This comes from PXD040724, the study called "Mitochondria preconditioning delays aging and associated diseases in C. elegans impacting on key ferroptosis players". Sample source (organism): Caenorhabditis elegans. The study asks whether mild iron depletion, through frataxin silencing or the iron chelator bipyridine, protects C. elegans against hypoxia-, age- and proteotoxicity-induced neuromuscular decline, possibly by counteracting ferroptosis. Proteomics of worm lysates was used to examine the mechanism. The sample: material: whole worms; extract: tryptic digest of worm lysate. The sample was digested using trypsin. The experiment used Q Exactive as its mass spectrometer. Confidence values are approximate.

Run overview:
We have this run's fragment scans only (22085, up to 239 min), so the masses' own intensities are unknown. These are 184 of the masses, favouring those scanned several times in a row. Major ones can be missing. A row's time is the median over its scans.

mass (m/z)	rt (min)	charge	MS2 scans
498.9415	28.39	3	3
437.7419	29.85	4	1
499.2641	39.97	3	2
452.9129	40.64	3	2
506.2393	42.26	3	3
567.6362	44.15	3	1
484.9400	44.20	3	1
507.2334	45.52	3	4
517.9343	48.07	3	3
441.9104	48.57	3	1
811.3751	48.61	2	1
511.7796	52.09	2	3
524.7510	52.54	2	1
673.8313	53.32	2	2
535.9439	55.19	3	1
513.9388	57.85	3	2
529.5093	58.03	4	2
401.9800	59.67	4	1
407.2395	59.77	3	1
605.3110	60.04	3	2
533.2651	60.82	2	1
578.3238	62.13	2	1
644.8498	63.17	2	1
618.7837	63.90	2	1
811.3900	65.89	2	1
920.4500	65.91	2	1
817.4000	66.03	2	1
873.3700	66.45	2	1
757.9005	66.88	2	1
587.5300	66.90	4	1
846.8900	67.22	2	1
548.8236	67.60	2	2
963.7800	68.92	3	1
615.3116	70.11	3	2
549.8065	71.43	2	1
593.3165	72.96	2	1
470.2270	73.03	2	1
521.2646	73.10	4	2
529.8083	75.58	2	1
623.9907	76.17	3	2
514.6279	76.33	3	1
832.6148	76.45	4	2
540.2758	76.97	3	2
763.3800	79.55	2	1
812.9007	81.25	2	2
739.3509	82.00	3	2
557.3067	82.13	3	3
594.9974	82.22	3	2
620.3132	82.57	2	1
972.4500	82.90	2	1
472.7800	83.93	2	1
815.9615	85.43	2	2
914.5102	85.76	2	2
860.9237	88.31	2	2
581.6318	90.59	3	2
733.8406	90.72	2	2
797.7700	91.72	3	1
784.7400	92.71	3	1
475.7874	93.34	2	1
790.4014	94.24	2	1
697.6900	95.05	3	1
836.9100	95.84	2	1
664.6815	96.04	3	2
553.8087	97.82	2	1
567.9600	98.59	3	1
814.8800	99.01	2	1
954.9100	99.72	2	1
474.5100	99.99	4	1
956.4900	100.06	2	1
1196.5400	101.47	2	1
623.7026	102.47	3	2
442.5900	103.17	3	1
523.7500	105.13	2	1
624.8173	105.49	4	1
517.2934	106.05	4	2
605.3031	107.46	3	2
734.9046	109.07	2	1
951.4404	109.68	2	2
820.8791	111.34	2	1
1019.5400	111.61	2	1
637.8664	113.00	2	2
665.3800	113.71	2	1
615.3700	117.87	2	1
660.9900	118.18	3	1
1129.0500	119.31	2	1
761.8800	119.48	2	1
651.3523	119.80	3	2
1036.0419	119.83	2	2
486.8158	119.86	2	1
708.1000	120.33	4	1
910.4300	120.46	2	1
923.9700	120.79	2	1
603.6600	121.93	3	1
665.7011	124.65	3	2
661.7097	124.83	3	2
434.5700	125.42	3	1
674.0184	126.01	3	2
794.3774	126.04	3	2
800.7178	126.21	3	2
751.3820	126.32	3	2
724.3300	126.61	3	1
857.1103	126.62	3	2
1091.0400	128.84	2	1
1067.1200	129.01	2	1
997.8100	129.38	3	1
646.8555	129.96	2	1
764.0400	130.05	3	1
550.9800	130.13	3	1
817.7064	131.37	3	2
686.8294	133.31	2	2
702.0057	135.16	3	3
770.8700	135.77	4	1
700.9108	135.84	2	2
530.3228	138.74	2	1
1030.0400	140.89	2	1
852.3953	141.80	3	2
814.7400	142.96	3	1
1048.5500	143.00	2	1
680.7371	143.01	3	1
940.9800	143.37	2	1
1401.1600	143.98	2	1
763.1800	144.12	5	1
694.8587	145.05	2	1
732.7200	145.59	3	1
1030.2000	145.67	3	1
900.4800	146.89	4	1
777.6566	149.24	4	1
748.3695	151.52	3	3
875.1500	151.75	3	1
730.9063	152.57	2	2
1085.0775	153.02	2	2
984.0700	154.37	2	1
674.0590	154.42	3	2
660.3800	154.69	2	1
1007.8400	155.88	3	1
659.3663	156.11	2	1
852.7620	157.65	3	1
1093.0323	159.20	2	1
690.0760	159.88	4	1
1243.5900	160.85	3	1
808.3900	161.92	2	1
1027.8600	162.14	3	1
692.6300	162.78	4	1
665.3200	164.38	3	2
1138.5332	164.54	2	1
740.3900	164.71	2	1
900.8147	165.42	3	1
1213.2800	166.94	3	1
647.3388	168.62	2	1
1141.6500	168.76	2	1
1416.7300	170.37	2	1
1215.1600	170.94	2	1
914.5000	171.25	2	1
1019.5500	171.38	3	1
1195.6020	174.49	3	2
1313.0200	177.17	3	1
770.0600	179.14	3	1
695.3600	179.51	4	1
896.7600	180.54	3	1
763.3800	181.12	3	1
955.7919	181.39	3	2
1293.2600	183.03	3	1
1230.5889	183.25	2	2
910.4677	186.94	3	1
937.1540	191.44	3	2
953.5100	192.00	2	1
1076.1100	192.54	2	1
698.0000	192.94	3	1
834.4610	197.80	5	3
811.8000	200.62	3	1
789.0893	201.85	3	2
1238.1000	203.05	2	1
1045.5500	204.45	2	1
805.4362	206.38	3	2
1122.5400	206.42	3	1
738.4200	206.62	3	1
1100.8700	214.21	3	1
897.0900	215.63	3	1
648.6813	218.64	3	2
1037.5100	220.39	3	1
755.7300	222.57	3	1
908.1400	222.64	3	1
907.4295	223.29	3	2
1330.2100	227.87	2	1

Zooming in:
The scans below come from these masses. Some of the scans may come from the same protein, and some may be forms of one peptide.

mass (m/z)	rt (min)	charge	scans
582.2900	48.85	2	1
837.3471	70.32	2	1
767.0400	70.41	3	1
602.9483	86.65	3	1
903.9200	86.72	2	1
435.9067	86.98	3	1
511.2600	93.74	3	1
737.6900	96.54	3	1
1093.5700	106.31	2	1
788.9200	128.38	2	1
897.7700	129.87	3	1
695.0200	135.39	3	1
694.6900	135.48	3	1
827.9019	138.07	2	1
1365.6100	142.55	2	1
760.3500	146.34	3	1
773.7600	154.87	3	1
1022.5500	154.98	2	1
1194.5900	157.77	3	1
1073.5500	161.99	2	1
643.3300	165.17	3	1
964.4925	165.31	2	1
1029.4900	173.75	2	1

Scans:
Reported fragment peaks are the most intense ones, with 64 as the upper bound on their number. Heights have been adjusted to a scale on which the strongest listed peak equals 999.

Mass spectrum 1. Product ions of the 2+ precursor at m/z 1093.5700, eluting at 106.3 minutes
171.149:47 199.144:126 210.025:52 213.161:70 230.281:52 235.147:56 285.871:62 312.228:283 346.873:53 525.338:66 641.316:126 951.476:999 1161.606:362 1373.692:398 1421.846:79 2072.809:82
Call: VVIVNSNSPDPIPNVETTYK (very likely)
Fragment assignments: y(5) = 641.316; y(8) +PNV = 951.476; y(10) +PI = 1161.606; y(12) +PD = 1373.692; b(2) +VV = 199.144; b(3) +I = 312.228; b(5) +VN = 525.338; a(2) = 171.149; internal VI = 213.161

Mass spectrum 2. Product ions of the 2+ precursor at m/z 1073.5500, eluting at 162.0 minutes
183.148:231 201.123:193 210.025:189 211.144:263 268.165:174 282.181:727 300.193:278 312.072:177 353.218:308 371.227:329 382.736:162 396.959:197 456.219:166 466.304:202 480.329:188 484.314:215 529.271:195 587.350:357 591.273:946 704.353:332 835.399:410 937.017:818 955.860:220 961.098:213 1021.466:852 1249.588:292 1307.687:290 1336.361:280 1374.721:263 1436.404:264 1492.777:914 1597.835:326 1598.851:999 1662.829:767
Call: LSVLALDNAEVWMINESNK (very likely)
Fragment assignments: y(5) = 591.273; y(6) +I = 704.353; y(7) +M = 835.399; y(8) +W = 1021.466; y(10) +EV = 1249.588; b(2) +LS = 201.123; b(3) +V = 300.193; b(5) +LA = 484.314; b(3)-H2O = 282.181; b(5)-H2O = 466.304; internal SVLA = 371.227

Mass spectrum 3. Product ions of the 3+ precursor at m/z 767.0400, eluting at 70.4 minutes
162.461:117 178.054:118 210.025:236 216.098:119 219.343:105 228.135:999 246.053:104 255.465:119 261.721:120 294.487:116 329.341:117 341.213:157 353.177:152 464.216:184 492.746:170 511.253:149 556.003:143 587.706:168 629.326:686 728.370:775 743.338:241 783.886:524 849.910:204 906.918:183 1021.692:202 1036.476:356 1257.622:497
Call: VQLEMDQPTPQQMATNPSKR (very likely)
Fragment assignments: y(11) = 1257.622; y(11)++ = 629.326; y(13)++ +PT = 728.370; y(15)++ +DQ = 849.910; b(2) +VQ = 228.135; b(3) +L = 341.213; y(14)-NH3++ = 783.886; y(16)-NH3++ = 906.918; internal TN = 216.098

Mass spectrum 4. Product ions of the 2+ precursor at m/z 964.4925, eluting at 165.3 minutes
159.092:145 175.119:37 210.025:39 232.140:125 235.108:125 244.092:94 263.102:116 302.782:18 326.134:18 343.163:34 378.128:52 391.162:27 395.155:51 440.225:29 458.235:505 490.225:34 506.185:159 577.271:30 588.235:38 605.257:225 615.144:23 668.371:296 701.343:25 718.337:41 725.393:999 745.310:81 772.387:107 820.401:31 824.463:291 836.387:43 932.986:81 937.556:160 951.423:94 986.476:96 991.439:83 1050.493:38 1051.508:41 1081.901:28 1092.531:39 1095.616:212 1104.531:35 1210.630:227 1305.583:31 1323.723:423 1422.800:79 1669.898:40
Call: DFDQVLDSALVGPIPEGR (near certain)
Fragment assignments: y(1) +R = 175.119; y(2) +G = 232.140; y(4) +PE = 458.235; y(6) +PI = 668.371; y(7) +G = 725.393; y(8) +V = 824.463; y(9) +L = 937.556; y(11) +SA = 1095.616; y(12) +D = 1210.630; y(13) +L = 1323.723; y(14) +V = 1422.800; b(2) +DF = 263.102; b(3) +D = 378.128; b(4) +Q = 506.185; b(5) +V = 605.257; b(6) +L = 718.337; b(9) +DSA = 991.439; b(10) +L = 1104.531; y(4)-H2O = 440.225; b(5)-NH3 = 588.235; a(2) = 235.108; internal DQ = 244.092; internal DQV = 343.163; internal FDQ = 391.162

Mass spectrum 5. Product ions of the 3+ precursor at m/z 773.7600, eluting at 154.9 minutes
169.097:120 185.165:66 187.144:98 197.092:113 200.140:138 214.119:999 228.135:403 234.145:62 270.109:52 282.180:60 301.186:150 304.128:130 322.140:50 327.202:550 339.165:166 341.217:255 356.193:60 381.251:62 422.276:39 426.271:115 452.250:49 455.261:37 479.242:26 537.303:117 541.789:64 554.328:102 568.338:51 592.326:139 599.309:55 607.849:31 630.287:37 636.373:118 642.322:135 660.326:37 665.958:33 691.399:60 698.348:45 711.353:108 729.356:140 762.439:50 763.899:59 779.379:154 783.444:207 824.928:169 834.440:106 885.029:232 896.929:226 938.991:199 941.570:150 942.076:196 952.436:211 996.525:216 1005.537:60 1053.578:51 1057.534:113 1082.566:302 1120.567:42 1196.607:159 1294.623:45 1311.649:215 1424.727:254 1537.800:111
Call: VNIVQVQILDNPAMFVDKFK isolated at M+1 (near certain)
Fragment assignments: y(3) +KFK = 422.276; y(4) +D = 537.303; y(5) +V = 636.373; y(6) +F = 783.444; y(9) +PAM = 1082.566; y(9)++ = 541.789; y(10) +N = 1196.607; y(11) +D = 1311.649; y(12) +L = 1424.727; y(13) +I = 1537.800; y(17)++ = 996.525; b(2) +VN = 214.119; b(3) +I = 327.202; b(4) +V = 426.271; b(5) +Q = 554.328; y(11)-NH3 = 1294.623; y(14)-NH3++ = 824.928; b(2)-NH3 = 197.092; internal PA = 169.097; internal NI-CO = 200.140; internal NI = 228.135; internal IVQ = 341.217; internal QVQ = 356.193; internal NIVQ = 455.261

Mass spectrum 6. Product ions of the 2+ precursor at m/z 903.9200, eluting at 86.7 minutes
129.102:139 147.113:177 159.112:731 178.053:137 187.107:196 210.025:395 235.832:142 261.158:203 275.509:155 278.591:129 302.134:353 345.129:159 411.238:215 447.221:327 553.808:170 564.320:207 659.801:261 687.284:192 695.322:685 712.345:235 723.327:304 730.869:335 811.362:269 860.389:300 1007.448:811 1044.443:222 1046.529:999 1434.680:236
Call: SVDAGEQIFHFEGENK (near certain)
Fragment assignments: y(1) +K = 147.113; y(2) +N = 261.158; y(4) +GE = 447.221; y(6) +FE = 723.327; y(7) +H = 860.389; y(8) +F = 1007.448; y(12) = 1434.680; b(2) +SV = 187.107; b(3) +D = 302.134; b(7) = 687.284; y(1)-H2O = 129.102; a(2) = 159.112

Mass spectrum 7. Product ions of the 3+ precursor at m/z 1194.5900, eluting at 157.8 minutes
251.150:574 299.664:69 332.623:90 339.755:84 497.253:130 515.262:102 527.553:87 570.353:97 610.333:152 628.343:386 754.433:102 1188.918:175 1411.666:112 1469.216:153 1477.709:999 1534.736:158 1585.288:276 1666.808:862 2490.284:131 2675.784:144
Call: RQTEIAESKIAGFQEQIDAAMGAEAMVTQLTDK isolated at M+1 (long shot); or HLYTLPGNDVINAMSFSPNRYWLC[Carbamidomethyl]AAVGSSIK (long shot); or RQTEIAESKIAGFQEQIDAAMGAEAMVTQ[Deamidated]LTDK (long shot); or RQTEIAESKIAGFQ[Deamidated]EQIDAAMGAEAMVTQLTDK (long shot)
Fragment assignments (top candidate): b(4) = 515.262; b(5) +I = 628.343; b(4)-H2O = 497.253; b(5)-H2O = 610.333

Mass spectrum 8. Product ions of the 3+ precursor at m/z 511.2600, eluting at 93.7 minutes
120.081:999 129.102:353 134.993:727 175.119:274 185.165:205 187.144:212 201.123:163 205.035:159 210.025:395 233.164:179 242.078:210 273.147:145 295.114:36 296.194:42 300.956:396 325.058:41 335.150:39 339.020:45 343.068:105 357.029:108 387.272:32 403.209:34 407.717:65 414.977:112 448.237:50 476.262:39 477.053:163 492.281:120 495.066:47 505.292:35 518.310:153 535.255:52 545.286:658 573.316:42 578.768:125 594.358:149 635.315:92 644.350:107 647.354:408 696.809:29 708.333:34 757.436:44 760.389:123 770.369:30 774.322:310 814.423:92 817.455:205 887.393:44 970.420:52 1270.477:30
Call: HTFC[Carbamidomethyl]VEIVPIC[Carbamidomethyl]R isolated at M+1 (near certain)
Fragment assignments: y(1) +R = 175.119; y(2) +C[Carbamidomethyl] = 335.150; y(3) +I = 448.237; y(4) +P = 545.286; y(4)++ = 273.147; y(5) +V = 644.350; y(6) +I = 757.436; b(6) = 774.322; imm(F) = 120.081

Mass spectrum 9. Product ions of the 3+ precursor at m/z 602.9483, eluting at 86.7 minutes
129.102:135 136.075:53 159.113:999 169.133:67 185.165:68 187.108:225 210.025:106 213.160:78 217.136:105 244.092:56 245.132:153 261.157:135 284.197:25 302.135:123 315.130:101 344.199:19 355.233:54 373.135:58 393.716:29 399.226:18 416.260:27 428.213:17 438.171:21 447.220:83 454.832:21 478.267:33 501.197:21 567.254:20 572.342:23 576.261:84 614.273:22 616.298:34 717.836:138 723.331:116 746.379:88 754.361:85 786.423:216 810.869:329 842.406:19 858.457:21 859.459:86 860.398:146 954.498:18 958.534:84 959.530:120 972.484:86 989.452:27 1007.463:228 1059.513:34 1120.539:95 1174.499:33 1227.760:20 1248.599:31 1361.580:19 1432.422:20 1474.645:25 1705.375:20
Same neutral mass as scan 6, at another charge and at about the same time. The peaks in common include that scan's b(2), b(3), y(2), y(4), y(6), y(7) and y(8).
Call: SVDAGEQIFHFEGENK (near certain)
Fragment assignments: y(2) +NK = 261.157; y(4) +GE = 447.220; y(5) +E = 576.261; y(6) +F = 723.331; y(7) +H = 860.398; y(8) +F = 1007.463; y(9) +I = 1120.539; y(10) +Q = 1248.599; y(12)++ +GE = 717.836; y(14)++ +DA = 810.869; b(2) +SV = 187.108; b(3) +D = 302.135; y(1)-H2O = 129.102; y(8)-H2O = 989.452; a(2) = 159.113; internal EN = 244.092; internal GEQ = 315.130; internal DAGE = 373.135; internal GEQI = 428.213

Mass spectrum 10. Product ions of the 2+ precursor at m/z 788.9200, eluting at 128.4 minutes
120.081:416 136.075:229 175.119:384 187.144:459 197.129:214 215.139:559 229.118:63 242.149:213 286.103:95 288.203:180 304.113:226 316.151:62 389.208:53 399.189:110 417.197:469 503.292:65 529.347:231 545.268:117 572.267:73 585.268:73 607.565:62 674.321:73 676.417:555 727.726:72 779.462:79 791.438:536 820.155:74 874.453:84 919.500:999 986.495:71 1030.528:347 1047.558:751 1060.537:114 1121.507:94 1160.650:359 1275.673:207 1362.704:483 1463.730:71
Call: ITSDLQQDFQLLR (near certain)
Fragment assignments: y(1) +R = 175.119; y(2) +L = 288.203; y(4) +QL = 529.347; y(5) +F = 676.417; y(6) +D = 791.438; y(7) +Q = 919.500; y(8) +Q = 1047.558; y(9) +L = 1160.650; y(10) +D = 1275.673; y(11) +S = 1362.704; y(12) +T = 1463.730; b(2) +IT = 215.139; b(4) +SD = 417.197; y(8)-NH3 = 1030.528; b(2)-H2O = 197.129; b(4)-H2O = 399.189; a(2) = 187.144; internal DL = 229.118; internal LQ = 242.149; internal TSD-H2O = 286.103; internal TSD = 304.113; internal SDL = 316.151; imm(F) = 120.081

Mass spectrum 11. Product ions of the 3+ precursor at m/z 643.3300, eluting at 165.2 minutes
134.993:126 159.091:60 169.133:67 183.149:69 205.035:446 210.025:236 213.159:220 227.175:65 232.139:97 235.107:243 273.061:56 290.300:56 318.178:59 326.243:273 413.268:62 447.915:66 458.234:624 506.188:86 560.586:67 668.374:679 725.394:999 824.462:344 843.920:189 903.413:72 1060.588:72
Same neutral mass as scan 4, in a different charge state and at about the same time. The peaks in common include scan 4's b(4), y(2), y(4), y(6), y(7) and y(8).
Call: DFDQVLDSALVGPIPEGR (very likely)
Fragment assignments: y(2) +GR = 232.139; y(4) +PE = 458.234; y(6) +PI = 668.374; y(7) +G = 725.394; y(8) +V = 824.462; b(4) = 506.188; a(2) = 235.107; internal VL = 213.159

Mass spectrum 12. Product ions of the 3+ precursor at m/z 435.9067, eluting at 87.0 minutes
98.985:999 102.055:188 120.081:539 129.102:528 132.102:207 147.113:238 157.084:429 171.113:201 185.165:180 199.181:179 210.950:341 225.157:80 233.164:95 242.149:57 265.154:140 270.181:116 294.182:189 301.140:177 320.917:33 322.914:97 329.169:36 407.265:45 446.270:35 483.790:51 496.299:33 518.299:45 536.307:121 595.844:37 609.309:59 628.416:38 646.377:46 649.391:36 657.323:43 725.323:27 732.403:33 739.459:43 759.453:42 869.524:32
Call: DGEKVQIELFK (near certain)
Fragment assignments: y(1) +K = 147.113; y(2) +F = 294.182; y(3) +L = 407.265; y(4) +E = 536.307; y(5) +I = 649.391; y(10)++ = 595.844; b(6) = 657.323; b(6)++ = 329.169; y(1)-H2O = 129.102; y(4)-H2O = 518.299; imm(E) = 102.055; imm(F) = 120.081

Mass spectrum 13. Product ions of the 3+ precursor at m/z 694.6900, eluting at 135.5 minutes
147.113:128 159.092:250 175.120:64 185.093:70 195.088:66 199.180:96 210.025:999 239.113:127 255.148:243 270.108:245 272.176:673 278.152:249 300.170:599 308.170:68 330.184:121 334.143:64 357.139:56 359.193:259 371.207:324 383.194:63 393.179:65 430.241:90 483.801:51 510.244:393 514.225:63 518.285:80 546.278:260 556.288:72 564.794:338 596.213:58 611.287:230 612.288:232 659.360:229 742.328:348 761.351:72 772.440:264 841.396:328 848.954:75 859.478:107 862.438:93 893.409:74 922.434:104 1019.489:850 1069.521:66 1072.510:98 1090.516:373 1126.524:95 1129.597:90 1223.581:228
Call: THIGHLLSPGDLVMAFDMK (near certain)
Fragment assignments: y(1) +K = 147.113; y(2) +M = 278.152; y(3) +D = 393.179; y(5) +AF = 611.287; y(6) +M = 742.328; y(7) +V = 841.396; y(10) +GDL = 1126.524; y(11) +P = 1223.581; y(11)++ = 612.288; b(2) +TH = 239.113; b(5) +IGH = 546.278; b(6) +L = 659.360; b(6)++ = 330.184; b(7) +L = 772.440; b(8) +S = 859.478; b(8)++ = 430.241; b(11)++ +PGD = 564.794; a(5) = 518.285; internal PGD = 270.108; internal HIG = 308.170; internal SPGD = 357.139; internal PGDL = 383.194

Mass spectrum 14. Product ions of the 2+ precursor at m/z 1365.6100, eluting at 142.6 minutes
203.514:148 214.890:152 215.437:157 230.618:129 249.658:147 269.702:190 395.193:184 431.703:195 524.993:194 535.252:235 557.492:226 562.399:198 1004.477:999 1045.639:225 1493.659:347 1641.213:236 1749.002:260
Call: IVDEMC[Carbamidomethyl]VNYIYYYPASDVEVC[Carbamidomethyl]K (toss-up)
Fragment assignments: y(4) = 535.252; y(9) = 1004.477; y(12) +YYY = 1493.659

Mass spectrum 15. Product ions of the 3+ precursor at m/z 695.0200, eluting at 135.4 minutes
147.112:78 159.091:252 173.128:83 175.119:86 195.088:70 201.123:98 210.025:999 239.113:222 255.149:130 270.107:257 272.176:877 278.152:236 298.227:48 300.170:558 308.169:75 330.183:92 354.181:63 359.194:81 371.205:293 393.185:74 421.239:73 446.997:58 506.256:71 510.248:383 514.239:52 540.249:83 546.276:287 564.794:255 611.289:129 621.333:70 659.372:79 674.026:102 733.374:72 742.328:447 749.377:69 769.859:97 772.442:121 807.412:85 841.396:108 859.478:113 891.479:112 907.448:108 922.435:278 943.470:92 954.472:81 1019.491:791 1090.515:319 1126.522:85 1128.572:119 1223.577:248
Call: THIGHLLSPGDLVMAFDMK isolated at M+1 (near certain)
Fragment assignments: y(1) +K = 147.112; y(2) +M = 278.152; y(3) +D = 393.185; y(4) +F = 540.249; y(5) +A = 611.289; y(6) +M = 742.328; y(7) +V = 841.396; y(8) +L = 954.472; y(10) +GD = 1126.522; y(11) +P = 1223.577; b(2) +TH = 239.113; b(5) +IGH = 546.276; b(6) +L = 659.372; b(6)++ = 330.183; b(7) +L = 772.442; b(8) +S = 859.478; b(11) +PGD = 1128.572; b(11)++ = 564.794; b(12)++ +L = 621.333; b(8)-H2O++ = 421.239; internal PGD = 270.107; internal HIG = 308.169

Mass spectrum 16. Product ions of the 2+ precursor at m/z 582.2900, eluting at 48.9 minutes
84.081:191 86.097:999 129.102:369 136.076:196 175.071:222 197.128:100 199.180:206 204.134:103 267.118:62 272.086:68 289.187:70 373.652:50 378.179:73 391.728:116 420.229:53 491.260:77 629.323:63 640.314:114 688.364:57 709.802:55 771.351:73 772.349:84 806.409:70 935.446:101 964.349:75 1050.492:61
Call: KDNEM[Oxidation]LELR (toss-up); or INEDTVIC[Carbamidomethyl]AK isolated at M+1 (long shot)
Another sequence also explains some of the peaks.
Fragment assignments (top candidate): y(6) = 806.409; imm(K-NH3) = 84.081; imm(L/I) = 86.097
Another precursor seems to contribute: DSSTMGYMAAK, 2+, precursor 581.25. Ions: y(3) = 289.187; y(4) = 420.229; y(6) = 640.314; y(7) = 771.351

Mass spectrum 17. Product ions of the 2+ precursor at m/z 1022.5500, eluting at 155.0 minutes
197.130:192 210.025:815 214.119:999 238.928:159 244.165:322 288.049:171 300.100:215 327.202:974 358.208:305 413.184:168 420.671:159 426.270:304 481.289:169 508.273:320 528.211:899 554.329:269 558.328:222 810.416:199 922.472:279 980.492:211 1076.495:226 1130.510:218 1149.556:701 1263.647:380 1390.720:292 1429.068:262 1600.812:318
Call: VNIVQVQILDNPAMFVDK isolated at M+1 (very likely)
Fragment assignments: y(4) = 508.273; y(10) = 1149.556; b(2) +VN = 214.119; b(3) +I = 327.202; b(4) +V = 426.270; b(5) +Q = 554.329; y(14)-NH3 = 1600.812

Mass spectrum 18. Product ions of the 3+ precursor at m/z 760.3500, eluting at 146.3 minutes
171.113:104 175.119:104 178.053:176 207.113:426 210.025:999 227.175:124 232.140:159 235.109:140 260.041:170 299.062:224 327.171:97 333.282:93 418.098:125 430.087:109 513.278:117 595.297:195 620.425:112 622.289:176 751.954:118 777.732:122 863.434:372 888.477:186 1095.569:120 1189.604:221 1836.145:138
Call: SFFSTDEEFPTQLQNFEGR (very likely)
Fragment assignments: y(1) +R = 175.119; y(2) +G = 232.140; y(5) +NFE = 622.289; y(7) +LQ = 863.434; y(10) +PTQ = 1189.604; y(10)++ = 595.297; b(2) +SF = 235.109; a(2) = 207.113

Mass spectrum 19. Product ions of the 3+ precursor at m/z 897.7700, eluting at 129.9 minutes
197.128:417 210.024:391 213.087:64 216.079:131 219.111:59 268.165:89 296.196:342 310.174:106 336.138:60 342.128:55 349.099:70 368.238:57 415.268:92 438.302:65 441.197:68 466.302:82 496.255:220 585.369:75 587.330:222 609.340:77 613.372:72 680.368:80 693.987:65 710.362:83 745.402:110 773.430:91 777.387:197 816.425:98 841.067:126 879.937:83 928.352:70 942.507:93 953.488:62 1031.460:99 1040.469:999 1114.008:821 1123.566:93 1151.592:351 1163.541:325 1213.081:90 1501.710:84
Call: GLPVVFPDEVEENDPTHAGTPMLAR (very likely)
Fragment assignments: y(5) = 587.330; y(7) +GT = 745.402; y(8) +A = 816.425; y(9) +H = 953.488; y(11) +PT = 1151.592; y(23)+++ = 841.067; b(3) +GLP = 268.165; b(5) +VV = 466.302; b(6) +F = 613.372; y(19)-NH3++ = 1031.460; a(5) = 438.302; a(6) = 585.369

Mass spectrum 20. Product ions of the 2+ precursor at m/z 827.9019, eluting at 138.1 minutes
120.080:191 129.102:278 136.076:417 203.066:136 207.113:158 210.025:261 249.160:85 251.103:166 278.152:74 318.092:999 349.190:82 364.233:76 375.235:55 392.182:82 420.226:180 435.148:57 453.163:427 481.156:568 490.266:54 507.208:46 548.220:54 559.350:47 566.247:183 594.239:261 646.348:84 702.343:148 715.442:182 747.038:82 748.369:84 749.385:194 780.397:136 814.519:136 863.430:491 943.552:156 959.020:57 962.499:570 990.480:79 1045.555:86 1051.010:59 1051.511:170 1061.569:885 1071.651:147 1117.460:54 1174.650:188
Call: SDDYIVVNSLEAAMK (near certain)
Fragment assignments: y(2) +MK = 278.152; y(3) +A = 349.190; y(4) +A = 420.226; y(7) +SLE = 749.385; y(8) +N = 863.430; y(9) +V = 962.499; y(10) +V = 1061.569; y(11) +I = 1174.650; b(2) +SD = 203.066; b(3) +D = 318.092; b(4) +Y = 481.156; b(5) +I = 594.239; y(1)-H2O = 129.102; a(4) = 453.163; a(5) = 566.247; internal DYI = 392.182; internal DDYI = 507.208; imm(Y) = 136.076

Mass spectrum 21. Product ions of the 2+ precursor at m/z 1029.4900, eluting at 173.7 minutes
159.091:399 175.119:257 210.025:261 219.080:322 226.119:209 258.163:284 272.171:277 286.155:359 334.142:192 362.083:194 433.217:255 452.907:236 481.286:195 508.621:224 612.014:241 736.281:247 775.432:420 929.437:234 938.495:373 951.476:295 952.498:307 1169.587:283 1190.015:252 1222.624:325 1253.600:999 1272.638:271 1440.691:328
Call: VWFDAWGEEYPFEIAAK (very likely)
Fragment assignments: y(7) = 775.432; y(8) +Y = 938.495; y(11) +GEE = 1253.600; b(2) +VW = 286.155; b(3) +F = 433.217; a(2) = 258.163; imm(W) = 159.091

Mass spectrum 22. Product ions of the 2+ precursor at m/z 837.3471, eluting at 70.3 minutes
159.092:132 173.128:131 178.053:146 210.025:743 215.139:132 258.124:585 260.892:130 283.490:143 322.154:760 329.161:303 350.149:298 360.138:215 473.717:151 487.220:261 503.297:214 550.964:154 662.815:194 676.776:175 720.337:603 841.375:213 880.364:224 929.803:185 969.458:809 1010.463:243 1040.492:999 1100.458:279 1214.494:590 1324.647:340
Call: AWAMNGYC[Carbamidomethyl]PSQC[Carbamidomethyl]TK (very likely)
Fragment assignments: y(6) = 720.337; y(7) +C[Carbamidomethyl] = 880.364; y(9) +GY = 1100.458; y(10) +N = 1214.494; b(2) +AW = 258.124; b(3) +A = 329.161; imm(W) = 159.092

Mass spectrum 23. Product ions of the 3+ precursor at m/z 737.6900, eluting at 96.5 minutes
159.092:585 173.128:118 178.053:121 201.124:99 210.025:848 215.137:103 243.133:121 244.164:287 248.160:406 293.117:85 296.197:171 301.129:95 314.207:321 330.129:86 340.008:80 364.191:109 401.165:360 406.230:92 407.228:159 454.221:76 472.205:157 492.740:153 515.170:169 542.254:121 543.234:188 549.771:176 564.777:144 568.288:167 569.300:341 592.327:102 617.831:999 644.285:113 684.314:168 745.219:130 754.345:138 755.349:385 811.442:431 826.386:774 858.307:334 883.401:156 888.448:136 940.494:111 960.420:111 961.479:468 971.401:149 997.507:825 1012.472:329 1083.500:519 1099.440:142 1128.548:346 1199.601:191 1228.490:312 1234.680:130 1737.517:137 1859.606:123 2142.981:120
Call: SC[Carbamidomethyl]SHVIAAWAMGEGPIHYPK (near certain)
Fragment assignments: y(2) +PK = 244.164; y(3) +Y = 407.228; y(7) = 811.442; y(7)++ = 406.230; y(8) +E = 940.494; y(9) +G = 997.507; y(10) +M = 1128.548; y(10)++ = 564.777; b(6) = 684.314; b(7) +A = 755.349; b(8) +A = 826.386; b(9) +W = 1012.472; b(10) +A = 1083.500; b(10)++ = 542.254; imm(W) = 159.092

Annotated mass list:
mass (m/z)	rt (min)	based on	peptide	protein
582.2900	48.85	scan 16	KDNEM[Oxidation]LELR (uncertain)	dnc-1, if the peptide is right
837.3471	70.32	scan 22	AWAMNGYC[Carbamidomethyl]PSQC[Carbamidomethyl]TK	tbh-1
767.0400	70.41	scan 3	VQLEMDQPTPQQMATNPSKR	dgn-1
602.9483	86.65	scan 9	SVDAGEQIFHFEGENK	Cuticle protein (Q19063)
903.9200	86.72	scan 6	SVDAGEQIFHFEGENK	Cuticle protein (Q19063)
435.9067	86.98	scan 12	DGEKVQIELFK	Cuticle protein (Q19063)
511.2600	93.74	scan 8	HTFC[Carbamidomethyl]VEIVPIC[Carbamidomethyl]R isolated at M+1	60S ribosomal export protein NMD3 (Q22792)
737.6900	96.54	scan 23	SC[Carbamidomethyl]SHVIAAWAMGEGPIHYPK	tbh-1
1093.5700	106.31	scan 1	VVIVNSNSPDPIPNVETTYK	tbh-1
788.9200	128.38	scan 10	ITSDLQQDFQLLR	tbh-1
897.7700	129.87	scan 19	GLPVVFPDEVEENDPTHAGTPMLAR	dgn-1
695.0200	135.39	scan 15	THIGHLLSPGDLVMAFDMK isolated at M+1	60S ribosomal export protein NMD3 (Q22792)
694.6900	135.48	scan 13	THIGHLLSPGDLVMAFDMK	60S ribosomal export protein NMD3 (Q22792)
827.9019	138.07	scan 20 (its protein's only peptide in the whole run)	SDDYIVVNSLEAAMK	dhfr-1 (rests on one peptide)
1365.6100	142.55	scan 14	IVDEMC[Carbamidomethyl]VNYIYYYPASDVEVC[Carbamidomethyl]K (uncertain)	tbh-1, if the peptide is right
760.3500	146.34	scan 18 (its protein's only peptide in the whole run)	SFFSTDEEFPTQLQNFEGR	clec-146 (rests on one peptide)
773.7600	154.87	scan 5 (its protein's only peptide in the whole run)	VNIVQVQILDNPAMFVDKFK isolated at M+1	asfl-1 (or a close relative) (rests on one peptide)
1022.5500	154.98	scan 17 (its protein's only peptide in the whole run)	VNIVQVQILDNPAMFVDK isolated at M+1	asfl-1 (or a close relative) (rests on one peptide)
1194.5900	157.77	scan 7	RQTEIAESKIAGFQEQIDAAMGAEAMVTQLTDK isolated at M+1 (only a guess)	dnc-1, if the peptide is right
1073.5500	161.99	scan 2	LSVLALDNAEVWMINESNK	dgn-1
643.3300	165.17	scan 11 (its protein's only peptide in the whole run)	DFDQVLDSALVGPIPEGR	asfl-1 (or a close relative) (rests on one peptide)
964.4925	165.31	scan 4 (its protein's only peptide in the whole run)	DFDQVLDSALVGPIPEGR	asfl-1 (or a close relative) (rests on one peptide)
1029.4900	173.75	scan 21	VWFDAWGEEYPFEIAAK	dnc-1

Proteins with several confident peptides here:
- Scans 1, 10, 22 and 23: 4 peptides of Tyramine beta-hydroxylase (tbh-1, Q9XTQ6). These scans cover residues 168-180, 260-279, 341-360 and 430-443 of its 657 residues. Scan 14 may belong here too.
- Scans 2, 3 and 19: 3 peptides of Dystroglycan 1 (dgn-1, Q22629). These scans cover residues 279-297, 341-360 and 513-537 of its 584 residues.
- Scans 4, 5, 11 and 17: 3 peptides of Probable histone chaperone asf-1-like protein (asfl-1, Q17603). These scans cover residues 5-24 and 53-70 of its 245 residues. Each could also come from a close relative.
- Scans 6, 9 and 12: 2 peptides of Cuticle protein (CELE_E04F6.8, Q19063). These scans cover residues 30-40 and 48-63 of its 128 residues.
- Scans 8, 13 and 15: 2 peptides of 60S ribosomal export protein NMD3 (CELE_T25G3.3, Q22792). These scans cover residues 238-249 and 363-381 of its 513 residues.